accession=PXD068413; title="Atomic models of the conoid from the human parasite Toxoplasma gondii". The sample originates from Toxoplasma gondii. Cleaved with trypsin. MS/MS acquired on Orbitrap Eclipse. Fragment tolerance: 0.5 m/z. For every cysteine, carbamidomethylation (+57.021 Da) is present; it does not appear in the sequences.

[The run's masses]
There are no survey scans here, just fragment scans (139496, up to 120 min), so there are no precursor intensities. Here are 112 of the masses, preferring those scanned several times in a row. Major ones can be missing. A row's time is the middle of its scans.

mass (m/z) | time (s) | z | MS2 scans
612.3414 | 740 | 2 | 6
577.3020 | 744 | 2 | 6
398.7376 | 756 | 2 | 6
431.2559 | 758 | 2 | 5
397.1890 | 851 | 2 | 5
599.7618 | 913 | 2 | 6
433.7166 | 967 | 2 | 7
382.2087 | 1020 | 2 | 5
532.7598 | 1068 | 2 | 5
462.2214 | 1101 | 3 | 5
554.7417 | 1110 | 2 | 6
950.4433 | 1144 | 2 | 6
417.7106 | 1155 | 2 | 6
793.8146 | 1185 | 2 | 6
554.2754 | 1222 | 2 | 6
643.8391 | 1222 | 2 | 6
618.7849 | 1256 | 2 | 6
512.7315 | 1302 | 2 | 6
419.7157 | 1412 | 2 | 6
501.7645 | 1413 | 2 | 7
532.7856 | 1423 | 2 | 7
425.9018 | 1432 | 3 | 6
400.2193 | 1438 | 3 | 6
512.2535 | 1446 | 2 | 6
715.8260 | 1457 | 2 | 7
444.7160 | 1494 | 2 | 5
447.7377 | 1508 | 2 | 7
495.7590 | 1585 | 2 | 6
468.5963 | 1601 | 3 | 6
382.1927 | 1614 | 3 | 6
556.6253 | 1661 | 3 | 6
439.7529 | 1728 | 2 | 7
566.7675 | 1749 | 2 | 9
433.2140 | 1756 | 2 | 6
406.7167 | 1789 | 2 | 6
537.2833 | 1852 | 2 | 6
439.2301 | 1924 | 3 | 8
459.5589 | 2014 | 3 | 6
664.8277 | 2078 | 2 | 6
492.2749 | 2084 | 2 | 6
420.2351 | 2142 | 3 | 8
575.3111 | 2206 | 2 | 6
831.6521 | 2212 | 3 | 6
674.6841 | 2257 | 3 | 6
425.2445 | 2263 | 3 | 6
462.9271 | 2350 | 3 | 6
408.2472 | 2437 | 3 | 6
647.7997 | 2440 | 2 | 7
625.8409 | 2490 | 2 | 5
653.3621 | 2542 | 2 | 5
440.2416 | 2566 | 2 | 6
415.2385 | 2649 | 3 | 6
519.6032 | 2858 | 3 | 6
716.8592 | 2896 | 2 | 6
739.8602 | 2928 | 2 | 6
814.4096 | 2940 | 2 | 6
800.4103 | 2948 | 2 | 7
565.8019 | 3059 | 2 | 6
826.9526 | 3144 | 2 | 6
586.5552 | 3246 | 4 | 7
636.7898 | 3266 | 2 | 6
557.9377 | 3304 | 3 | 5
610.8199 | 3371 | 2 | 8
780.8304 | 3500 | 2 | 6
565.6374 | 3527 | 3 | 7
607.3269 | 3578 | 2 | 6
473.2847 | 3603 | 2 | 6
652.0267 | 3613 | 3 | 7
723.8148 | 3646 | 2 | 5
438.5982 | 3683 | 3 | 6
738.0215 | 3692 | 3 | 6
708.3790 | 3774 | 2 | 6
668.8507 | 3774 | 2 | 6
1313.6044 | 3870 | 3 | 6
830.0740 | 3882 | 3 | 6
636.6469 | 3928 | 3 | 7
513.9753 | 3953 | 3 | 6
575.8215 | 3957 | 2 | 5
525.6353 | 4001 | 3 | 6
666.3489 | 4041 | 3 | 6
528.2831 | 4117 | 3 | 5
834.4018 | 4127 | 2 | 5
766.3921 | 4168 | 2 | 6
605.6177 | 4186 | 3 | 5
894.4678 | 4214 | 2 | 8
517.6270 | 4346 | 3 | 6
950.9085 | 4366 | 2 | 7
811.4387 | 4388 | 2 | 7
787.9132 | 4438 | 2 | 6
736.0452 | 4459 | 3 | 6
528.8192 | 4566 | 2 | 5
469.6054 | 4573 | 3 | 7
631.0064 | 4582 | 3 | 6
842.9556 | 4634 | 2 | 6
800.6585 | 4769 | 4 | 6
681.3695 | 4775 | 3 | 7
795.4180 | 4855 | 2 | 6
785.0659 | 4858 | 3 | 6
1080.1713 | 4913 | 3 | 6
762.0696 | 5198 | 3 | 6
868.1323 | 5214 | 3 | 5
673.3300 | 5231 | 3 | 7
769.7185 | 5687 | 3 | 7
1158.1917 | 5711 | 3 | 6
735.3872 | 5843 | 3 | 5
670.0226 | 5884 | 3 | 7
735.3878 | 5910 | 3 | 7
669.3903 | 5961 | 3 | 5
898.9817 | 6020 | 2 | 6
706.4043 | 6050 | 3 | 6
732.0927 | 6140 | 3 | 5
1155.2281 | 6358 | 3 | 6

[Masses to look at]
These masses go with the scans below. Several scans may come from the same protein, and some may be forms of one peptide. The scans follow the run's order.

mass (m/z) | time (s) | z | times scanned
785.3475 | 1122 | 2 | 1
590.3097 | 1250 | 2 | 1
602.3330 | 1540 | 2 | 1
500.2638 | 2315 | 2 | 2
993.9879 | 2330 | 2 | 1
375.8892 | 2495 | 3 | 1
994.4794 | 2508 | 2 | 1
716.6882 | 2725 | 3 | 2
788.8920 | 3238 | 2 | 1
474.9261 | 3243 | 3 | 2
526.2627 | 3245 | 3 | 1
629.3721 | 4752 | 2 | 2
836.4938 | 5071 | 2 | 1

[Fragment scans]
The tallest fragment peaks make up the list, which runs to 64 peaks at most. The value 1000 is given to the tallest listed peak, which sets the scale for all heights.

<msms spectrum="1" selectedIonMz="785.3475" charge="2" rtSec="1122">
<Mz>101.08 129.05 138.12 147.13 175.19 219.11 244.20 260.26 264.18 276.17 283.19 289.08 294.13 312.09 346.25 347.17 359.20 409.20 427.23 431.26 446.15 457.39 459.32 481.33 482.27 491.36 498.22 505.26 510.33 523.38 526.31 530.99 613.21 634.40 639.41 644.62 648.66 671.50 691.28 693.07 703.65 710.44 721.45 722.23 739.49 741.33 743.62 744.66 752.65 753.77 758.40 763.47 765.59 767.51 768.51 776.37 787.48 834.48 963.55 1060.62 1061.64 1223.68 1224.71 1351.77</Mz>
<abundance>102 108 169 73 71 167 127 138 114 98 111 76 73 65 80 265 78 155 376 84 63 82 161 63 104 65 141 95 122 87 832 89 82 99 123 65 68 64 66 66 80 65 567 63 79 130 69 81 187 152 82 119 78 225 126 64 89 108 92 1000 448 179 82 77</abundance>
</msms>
Proposed sequence: AM(ox)QYPEAEETQTR (confidence 99%)
Assigned peaks: 175.19 y(1) | 276.17 y(2) | 505.26 y(4) | 634.40 y(5) | 763.47 y(6) | 834.48 y(7) | 963.55 y(8) | 1060.62 y(9) | 530.99 y(9)++ | 1223.68 y(10) | 1351.77 y(11) | 219.11 b(2) | 347.17 b(3) | 510.33 b(4) | 482.27 a(4) | 776.37 prec-H2O++ | 1061.64 y(9) iso1 | 1224.71 y(10) iso1

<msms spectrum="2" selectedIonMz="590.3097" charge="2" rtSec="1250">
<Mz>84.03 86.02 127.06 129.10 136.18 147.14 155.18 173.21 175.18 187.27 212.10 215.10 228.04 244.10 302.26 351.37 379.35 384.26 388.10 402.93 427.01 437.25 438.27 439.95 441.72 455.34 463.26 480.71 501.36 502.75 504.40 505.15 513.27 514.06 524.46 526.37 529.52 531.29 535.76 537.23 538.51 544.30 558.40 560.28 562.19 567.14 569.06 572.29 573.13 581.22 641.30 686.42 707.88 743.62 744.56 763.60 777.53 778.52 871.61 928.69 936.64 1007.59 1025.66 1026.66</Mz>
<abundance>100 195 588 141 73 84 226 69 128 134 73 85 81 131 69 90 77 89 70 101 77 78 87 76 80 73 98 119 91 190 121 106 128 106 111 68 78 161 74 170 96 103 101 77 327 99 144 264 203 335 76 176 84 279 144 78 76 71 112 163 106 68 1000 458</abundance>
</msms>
Proposed sequence: GPPGQGPEATLR (confidence 95%)
Assigned peaks: 175.18 y(1) | 686.42 y(6) | 743.62 y(7) | 871.61 y(8) | 928.69 y(9) | 1025.66 y(10) | 562.19 y(11)++ | 155.18 b(2) | 437.25 b(5) | 1007.59 y(10)-H2O | 127.06 a(2) | 763.60 a(9) | 581.22 prec-H2O++ | 86.02 Imm-L/I | 744.56 y(7) iso1 | 1026.66 y(10) iso1

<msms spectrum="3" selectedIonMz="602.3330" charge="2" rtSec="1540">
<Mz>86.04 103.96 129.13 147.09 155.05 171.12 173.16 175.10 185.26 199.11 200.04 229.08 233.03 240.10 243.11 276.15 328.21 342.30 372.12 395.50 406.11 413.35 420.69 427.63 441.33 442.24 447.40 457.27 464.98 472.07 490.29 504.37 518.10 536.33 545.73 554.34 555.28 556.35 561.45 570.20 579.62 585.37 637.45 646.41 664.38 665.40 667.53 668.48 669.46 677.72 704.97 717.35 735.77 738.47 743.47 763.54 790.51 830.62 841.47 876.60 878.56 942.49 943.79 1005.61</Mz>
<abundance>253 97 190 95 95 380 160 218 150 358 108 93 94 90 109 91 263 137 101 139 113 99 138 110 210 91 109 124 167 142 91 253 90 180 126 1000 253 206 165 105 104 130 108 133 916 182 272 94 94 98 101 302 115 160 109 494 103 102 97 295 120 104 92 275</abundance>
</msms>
Proposed sequence: VVELVGGGSASTK (confidence 95%)
Assigned peaks: 147.09 y(1) | 664.38 y(8) | 763.54 y(9) | 876.60 y(10) | 1005.61 y(11) | 199.11 b(2) | 328.21 b(3) | 441.33 b(4) | 129.13 y(1)-H2O | 646.41 y(8)-H2O | 171.12 a(2) | 413.35 a(4) | 86.04 Imm-L/I | 665.40 y(8) iso1

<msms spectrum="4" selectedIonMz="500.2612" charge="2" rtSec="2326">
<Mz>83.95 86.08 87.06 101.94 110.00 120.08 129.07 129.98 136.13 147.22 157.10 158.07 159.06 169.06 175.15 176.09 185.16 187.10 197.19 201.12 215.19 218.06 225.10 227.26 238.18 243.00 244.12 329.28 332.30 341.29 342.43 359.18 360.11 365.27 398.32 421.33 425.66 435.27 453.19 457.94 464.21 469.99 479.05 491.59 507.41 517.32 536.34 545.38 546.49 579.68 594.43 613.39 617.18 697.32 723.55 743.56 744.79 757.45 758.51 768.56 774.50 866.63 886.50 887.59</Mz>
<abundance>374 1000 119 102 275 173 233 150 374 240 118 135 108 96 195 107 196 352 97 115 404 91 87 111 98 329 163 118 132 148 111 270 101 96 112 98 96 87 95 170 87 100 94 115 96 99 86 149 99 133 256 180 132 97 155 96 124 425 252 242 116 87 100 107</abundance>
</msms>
Proposed sequence: LEYSAAFAK (confidence 99%)
Assigned peaks: 147.22 y(1) | 218.06 y(2) | 365.27 y(3) | 507.41 y(5) | 594.43 y(6) | 757.45 y(7) | 886.50 y(8) | 243.00 b(2) | 225.10 b(2)-H2O | 215.19 a(2) | 491.59 prec-H2O++ | 120.08 Imm-F | 136.13 Imm-Y | 758.51 y(7) iso1

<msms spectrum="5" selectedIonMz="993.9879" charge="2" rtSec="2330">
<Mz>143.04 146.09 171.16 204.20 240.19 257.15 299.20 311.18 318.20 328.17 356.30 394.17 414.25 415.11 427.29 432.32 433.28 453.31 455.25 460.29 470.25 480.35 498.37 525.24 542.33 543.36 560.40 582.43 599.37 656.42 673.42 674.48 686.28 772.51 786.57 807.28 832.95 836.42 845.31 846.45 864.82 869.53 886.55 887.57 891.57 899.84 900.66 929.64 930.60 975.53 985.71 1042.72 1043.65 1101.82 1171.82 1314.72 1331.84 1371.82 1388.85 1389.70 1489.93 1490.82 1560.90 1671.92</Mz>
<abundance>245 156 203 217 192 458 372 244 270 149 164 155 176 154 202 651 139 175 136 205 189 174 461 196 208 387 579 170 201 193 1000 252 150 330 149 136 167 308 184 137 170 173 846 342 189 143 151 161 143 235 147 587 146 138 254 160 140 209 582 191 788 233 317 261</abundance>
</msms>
Proposed sequence: AVQQATGCEGVNVLQNNGK (confidence 99%)
Assigned peaks: 204.20 y(2) | 318.20 y(3) | 432.32 y(4) | 560.40 y(5) | 673.42 y(6) | 772.51 y(7) | 886.55 y(8) | 1042.72 y(10) | 1171.82 y(11) | 1331.84 y(12) | 1388.85 y(13) | 1489.93 y(14) | 1560.90 y(15) | 845.31 y(16)++ | 171.16 b(2) | 299.20 b(3) | 427.29 b(4) | 498.37 b(5) | 599.37 b(6) | 656.42 b(7) | 1101.82 b(11) | 1314.72 b(13) | 414.25 y(4)-H2O | 542.33 y(5)-H2O | 543.36 y(5)-NH3 | 869.53 y(8)-NH3 | 1371.82 y(13)-NH3 | 1671.92 y(16)-NH3 | 480.35 b(5)-H2O | 582.43 b(6)-NH3 | 143.04 a(2) | 470.25 a(5) | 433.28 y(4) iso1 | 674.48 y(6) iso1 | 887.57 y(8) iso1 | 1043.65 y(10) iso1 | 1389.70 y(13) iso1 | 1490.82 y(14) iso1

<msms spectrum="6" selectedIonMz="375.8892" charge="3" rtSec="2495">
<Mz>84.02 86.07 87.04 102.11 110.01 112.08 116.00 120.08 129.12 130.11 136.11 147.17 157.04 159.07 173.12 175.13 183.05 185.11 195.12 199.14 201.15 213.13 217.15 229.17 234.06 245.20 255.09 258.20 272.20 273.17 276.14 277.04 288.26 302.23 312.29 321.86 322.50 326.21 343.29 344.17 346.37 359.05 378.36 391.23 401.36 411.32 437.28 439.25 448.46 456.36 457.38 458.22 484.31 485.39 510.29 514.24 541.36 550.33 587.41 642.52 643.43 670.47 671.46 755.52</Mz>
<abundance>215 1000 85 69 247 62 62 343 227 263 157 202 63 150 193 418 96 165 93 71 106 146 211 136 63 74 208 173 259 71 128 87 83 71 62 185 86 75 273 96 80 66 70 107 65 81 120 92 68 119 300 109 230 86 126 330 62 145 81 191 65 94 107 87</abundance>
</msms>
Proposed sequence: VIRDWLAPR (confidence 99%)
Assigned peaks: 175.13 y(1) | 272.20 y(2) | 343.29 y(3) | 456.36 y(4) | 321.86 y(5)++ | 457.38 y(7)++ | 514.24 y(8)++ | 213.13 b(2) | 484.31 b(4) | 670.47 b(5) | 157.04 y(1)-H2O | 326.21 y(3)-NH3 | 448.46 y(7)-H2O++ | 185.11 a(2) or b(3)++ | 86.07 Imm-L/I | 159.07 Imm-W | 485.39 b(4) iso1

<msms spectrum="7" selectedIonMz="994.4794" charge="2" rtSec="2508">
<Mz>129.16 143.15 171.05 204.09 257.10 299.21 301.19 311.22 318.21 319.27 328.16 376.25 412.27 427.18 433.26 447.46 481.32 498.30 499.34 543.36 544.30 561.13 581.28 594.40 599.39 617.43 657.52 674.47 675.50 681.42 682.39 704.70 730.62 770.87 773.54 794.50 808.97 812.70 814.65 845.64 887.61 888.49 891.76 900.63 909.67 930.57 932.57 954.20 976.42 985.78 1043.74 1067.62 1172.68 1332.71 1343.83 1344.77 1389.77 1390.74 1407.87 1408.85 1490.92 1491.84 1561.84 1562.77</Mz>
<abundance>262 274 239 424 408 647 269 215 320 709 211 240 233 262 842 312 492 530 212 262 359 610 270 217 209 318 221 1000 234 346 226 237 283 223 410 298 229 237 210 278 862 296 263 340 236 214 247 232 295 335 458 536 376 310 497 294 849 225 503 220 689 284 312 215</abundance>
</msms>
Relative to scan 5, this peptide measures about 0.98 Da heavier. Shared peaks include that scan's b(3), b(5), b(6), y(2) and y(16)++.
Proposed sequence: AVQQATGCEGVNVLQNN(deam)GK (confidence 85%) / AVQQATGCEGVNVLQN(deam)NGK (confidence 10%)
The peaks do not settle the modification site.
Assigned peaks, taking the likeliest candidate: 204.09 y(2) | 319.27 y(3) | 433.26 y(4) | 674.47 y(6) | 773.54 y(7) | 887.61 y(8) | 1043.74 y(10) | 1172.68 y(11) | 1332.71 y(12) | 1389.77 y(13) | 1490.92 y(14) | 1561.84 y(15) | 845.64 y(16)++ | 909.67 y(17)++ | 299.21 b(3) | 498.30 b(5) | 599.39 b(6) | 129.16 y(1)-H2O | 301.19 y(3)-H2O | 543.36 y(5)-H2O | 544.30 y(5)-NH3 | 657.52 y(6)-NH3 | 481.32 b(5)-NH3 | 581.28 b(6)-H2O | 143.15 a(2) | 985.78 prec-H2O++ | 499.34 b(5) iso1 | 675.50 y(6) iso1 | 888.49 y(8) iso1 | 1390.74 y(13) iso1 | 1491.84 y(14) iso1 | 1562.77 y(15) iso1

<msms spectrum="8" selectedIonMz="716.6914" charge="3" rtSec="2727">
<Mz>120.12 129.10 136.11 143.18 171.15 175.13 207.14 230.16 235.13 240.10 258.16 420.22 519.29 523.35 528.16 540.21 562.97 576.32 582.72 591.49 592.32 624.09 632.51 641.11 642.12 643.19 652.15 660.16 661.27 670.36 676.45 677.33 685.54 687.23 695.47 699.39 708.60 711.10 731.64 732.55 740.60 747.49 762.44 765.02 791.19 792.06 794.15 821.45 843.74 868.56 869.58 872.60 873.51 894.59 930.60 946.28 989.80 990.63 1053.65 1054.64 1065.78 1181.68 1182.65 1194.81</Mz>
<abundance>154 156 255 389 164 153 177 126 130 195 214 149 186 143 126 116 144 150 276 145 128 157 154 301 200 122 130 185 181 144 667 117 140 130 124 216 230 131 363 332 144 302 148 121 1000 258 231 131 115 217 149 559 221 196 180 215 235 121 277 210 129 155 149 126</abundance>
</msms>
Proposed sequence: GLSFYTQAVQGQHATQQAGR (confidence 99%)
Assigned peaks: 175.13 y(1) | 731.64 y(7) | 1053.65 y(10) | 1181.68 y(11) | 591.49 y(11)++ | 676.45 y(13)++ | 740.60 y(14)++ | 791.19 y(15)++ | 872.60 y(16)++ | 946.28 y(17)++ | 989.80 y(18)++ | 171.15 b(2) | 258.16 b(3) | 143.18 a(2) | 641.11 y(12)++ or b(12)++ | 868.56 y(8) or b(8) | 711.10 prec-H2O+++ | 120.12 Imm-F | 136.11 Imm-Y | 1054.64 y(10) iso1

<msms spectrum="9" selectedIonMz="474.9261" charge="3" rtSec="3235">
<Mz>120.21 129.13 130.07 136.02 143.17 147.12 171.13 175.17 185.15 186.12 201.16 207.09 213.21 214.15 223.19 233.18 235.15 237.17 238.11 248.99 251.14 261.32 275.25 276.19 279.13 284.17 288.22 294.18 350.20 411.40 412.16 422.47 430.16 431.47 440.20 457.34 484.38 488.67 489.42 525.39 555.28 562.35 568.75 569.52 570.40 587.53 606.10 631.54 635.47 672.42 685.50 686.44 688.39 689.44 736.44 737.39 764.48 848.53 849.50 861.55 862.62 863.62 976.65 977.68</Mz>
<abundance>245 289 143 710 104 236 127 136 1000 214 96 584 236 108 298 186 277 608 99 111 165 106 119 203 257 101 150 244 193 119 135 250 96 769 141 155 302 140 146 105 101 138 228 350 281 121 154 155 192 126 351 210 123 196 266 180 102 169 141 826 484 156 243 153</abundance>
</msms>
Proposed sequence: IVAYDPENVFKK (confidence 99%)
Assigned peaks: 147.12 y(1) | 275.25 y(2) | 261.32 y(4)++ | 635.47 y(5) | 764.48 y(6) | 861.55 y(7) | 431.47 y(7)++ | 976.65 y(8) | 606.10 y(10)++ | 213.21 b(2) | 284.17 b(3) | 562.35 b(5) | 129.13 y(1)-H2O | 185.15 a(2) | 422.47 y(3) or y(7)-H2O++ | 120.21 Imm-F | 136.02 Imm-Y | 862.62 y(7) iso1 | 977.68 y(8) iso1

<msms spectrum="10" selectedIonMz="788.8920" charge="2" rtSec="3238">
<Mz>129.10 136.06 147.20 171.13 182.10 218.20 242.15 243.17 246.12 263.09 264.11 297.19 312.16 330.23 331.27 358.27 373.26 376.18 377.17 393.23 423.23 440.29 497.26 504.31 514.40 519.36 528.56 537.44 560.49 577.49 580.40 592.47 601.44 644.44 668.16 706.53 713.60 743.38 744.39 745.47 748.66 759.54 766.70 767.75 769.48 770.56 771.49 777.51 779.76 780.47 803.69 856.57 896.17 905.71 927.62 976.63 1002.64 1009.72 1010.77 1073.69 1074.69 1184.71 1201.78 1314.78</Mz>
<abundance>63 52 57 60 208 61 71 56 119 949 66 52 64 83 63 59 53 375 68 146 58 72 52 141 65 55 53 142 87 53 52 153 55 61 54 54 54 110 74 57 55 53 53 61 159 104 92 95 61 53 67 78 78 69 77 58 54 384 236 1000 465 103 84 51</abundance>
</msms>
Proposed sequence: DM(ox)IQPAQAEM(ox)VLAK (confidence 99%)
Assigned peaks: 147.20 y(1) | 218.20 y(2) | 577.49 y(5) | 706.53 y(6) | 777.51 y(7) | 905.71 y(8) | 976.63 y(9) | 1073.69 y(10) | 537.44 y(10)++ | 1201.78 y(11) | 1314.78 y(12) | 263.09 b(2) | 376.18 b(3) | 504.31 b(4) | 129.10 y(1)-H2O | 560.49 y(5)-NH3 | 759.54 y(7)-H2O | 1184.71 y(11)-NH3 | 592.47 y(11)-H2O++ | 246.12 b(2)-NH3 | 358.27 b(3)-H2O | 644.44 a(6) | 377.17 b(3) iso1 | 1074.69 y(10) iso1

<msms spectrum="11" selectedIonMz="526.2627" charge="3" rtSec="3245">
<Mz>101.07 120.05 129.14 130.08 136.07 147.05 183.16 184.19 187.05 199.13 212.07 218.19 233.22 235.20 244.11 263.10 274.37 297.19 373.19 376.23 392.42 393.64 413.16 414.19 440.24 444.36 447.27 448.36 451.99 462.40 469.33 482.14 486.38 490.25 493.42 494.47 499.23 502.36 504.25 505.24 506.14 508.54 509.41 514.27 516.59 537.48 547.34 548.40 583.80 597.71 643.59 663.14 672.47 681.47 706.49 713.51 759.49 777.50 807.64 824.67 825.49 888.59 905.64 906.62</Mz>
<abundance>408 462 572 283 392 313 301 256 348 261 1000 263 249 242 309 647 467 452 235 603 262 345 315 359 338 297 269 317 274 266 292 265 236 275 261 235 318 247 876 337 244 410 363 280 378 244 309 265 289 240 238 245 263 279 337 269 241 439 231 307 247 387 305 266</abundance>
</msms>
Same neutral mass as scan 10, at another charge and at about the same time. The peaks in common include that scan's b(3), b(4), y(1), y(2), y(6), y(7), y(8) and y(10)++.
Proposed sequence: DM(ox)IQPAQAEM(ox)VLAK (confidence 99%)
Assigned peaks: 147.05 y(1) | 218.19 y(2) | 706.49 y(6) | 777.50 y(7) | 905.64 y(8) | 537.48 y(10)++ | 263.10 b(2) | 376.23 b(3) | 504.25 b(4) | 672.47 b(6) | 129.14 y(1)-H2O | 759.49 y(7)-H2O | 444.36 y(8)-H2O++ | 235.20 a(2) | 505.24 b(4) iso1

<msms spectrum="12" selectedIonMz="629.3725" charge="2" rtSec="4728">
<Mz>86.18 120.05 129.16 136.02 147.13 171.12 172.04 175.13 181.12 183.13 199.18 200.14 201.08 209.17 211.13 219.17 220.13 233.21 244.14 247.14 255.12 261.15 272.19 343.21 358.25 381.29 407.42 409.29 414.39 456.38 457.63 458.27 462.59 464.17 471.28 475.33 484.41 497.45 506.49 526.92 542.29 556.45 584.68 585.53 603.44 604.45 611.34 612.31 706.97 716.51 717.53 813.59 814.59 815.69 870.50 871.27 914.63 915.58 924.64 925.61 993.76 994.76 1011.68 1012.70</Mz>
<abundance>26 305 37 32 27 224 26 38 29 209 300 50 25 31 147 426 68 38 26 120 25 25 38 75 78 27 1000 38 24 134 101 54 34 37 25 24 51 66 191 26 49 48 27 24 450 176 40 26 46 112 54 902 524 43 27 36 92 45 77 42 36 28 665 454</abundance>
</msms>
Proposed sequence: FVPTPIFIAPR (confidence 99%)
Assigned peaks: 175.13 y(1) | 272.19 y(2) | 343.21 y(3) | 456.38 y(4) | 603.44 y(5) | 716.51 y(6) | 813.59 y(7) | 407.42 y(7)++ | 914.63 y(8) | 1011.68 y(9) | 506.49 y(9)++ | 247.14 b(2) | 542.29 b(5) | 915.58 b(8) | 255.12 y(2)-NH3 | 219.17 a(2) | 86.18 Imm-L/I | 604.45 y(5) iso1 | 717.53 y(6) iso1 | 814.59 y(7) iso1 | 1012.70 y(9) iso1

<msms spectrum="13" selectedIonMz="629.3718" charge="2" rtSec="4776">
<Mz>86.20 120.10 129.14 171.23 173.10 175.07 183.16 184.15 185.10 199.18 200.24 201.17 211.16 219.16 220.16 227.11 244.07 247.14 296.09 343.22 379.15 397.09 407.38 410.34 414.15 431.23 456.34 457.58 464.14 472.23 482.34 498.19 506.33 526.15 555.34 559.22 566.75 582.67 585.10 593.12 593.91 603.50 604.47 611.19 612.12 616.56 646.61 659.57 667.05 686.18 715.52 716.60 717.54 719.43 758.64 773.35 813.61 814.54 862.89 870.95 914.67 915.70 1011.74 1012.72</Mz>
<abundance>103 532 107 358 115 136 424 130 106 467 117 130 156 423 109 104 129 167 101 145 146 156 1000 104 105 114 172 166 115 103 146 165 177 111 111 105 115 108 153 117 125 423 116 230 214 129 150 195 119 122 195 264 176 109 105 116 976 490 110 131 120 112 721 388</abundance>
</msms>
Same precursor as scan 12. The peaks in common include that scan's y(3), y(4), y(5), y(6), y(7), y(7)++, y(8) and y(9).
Proposed sequence: FVPTPIFIAPR (confidence 99%)
Assigned peaks: 343.22 y(3) | 456.34 y(4) | 603.50 y(5) | 716.60 y(6) | 813.61 y(7) | 407.38 y(7)++ | 914.67 y(8) | 1011.74 y(9) | 247.14 b(2) | 219.16 a(2) | 86.20 Imm-L/I | 604.47 y(5) iso1 | 814.54 y(7) iso1 | 1012.72 y(9) iso1

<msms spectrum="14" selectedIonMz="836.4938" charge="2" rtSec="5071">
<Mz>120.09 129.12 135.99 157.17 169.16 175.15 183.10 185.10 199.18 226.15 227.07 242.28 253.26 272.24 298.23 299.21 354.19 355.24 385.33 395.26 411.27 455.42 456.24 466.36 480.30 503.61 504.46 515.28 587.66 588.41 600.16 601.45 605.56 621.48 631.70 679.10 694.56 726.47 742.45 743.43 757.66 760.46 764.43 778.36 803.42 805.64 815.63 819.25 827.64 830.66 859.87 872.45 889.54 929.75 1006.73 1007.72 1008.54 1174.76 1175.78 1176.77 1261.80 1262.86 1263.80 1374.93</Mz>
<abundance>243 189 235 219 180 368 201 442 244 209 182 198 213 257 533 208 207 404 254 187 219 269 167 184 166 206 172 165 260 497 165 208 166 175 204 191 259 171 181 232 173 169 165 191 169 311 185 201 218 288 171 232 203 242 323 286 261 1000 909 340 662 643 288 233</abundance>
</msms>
Proposed sequence: LAIISPYAQQVSLLR (confidence 90%)
Assigned peaks: 175.15 y(1) | 1174.76 y(10) | 1261.80 y(11) | 631.70 y(11)++ | 1374.93 y(12) | 185.10 b(2) | 298.23 b(3) | 411.27 b(4) | 480.30 b(5)-H2O | 157.17 a(2) or y(1)-H2O | 827.64 prec-H2O++ | 135.99 Imm-Y | 1175.78 y(10) iso1 | 1262.86 y(11) iso1

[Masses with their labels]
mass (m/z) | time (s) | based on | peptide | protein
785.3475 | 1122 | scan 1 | AM(ox)QYPEAEETQTR | PCI domain-containing protein (S8G8Q2)
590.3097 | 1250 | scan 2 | GPPGQGPEATLR | Protein yipf5, putative (S8ET38)
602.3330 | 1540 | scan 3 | VVELVGGGSASTK | Phospholipase (S8EYN1)
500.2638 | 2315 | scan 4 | LEYSAAFAK | PCI domain-containing protein (S8G8Q2)
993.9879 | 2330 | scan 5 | AVQQATGCEGVNVLQNNGK | Hit family protein involved in cell-cycle regulation, putative (A0A125YTN6)
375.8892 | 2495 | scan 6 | VIRDWLAPR | Phospholipase (S8EYN1)
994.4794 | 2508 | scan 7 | AVQQATGCEGVNVLQNN(deam)GK (site uncertain) | Hit family protein involved in cell-cycle regulation, putative (A0A125YTN6)
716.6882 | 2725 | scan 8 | GLSFYTQAVQGQHATQQAGR | Protein yipf5, putative (S8ET38)
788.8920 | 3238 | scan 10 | DM(ox)IQPAQAEM(ox)VLAK | Hit family protein involved in cell-cycle regulation, putative (A0A125YTN6)
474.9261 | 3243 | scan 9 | IVAYDPENVFKK | Hit family protein involved in cell-cycle regulation, putative (A0A125YTN6)
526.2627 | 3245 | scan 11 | DM(ox)IQPAQAEM(ox)VLAK | Hit family protein involved in cell-cycle regulation, putative (A0A125YTN6)
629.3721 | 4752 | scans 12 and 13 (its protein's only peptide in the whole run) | FVPTPIFIAPR | Dolichyl-diphosphooligosaccharide-protein glycosyltransferase subunit OST5 (A0A125YLR3) (rests on one peptide)
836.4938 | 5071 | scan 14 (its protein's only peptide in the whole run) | LAIISPYAQQVSLLR | RNA-directed RNA polymerase (A0A125YSP2) (rests on one peptide)

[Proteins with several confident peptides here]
- Scans 1 and 4: 2 peptides of PCI domain-containing protein (TGME49_292220, S8G8Q2). These scans cover residues 319-327 and 514-526 of its 558 residues.
- Scans 2 and 8: 2 peptides of Protein yipf5, putative (TGME49_214110, S8ET38). These scans cover residues 164-175 and 219-238 of its 499 residues.
- Scans 3 and 6: 2 peptides of Phospholipase (TGME49_306330, S8EYN1). These scans cover residues 174-186 and 400-408 of its 582 residues.
- Scans 5, 7, 9, 10 and 11: 3 peptides of Hit family protein involved in cell-cycle regulation, putative (TGME49_243580, A0A125YTN6). These scans cover residues 135-146, 209-227 and 258-271 of its 276 residues.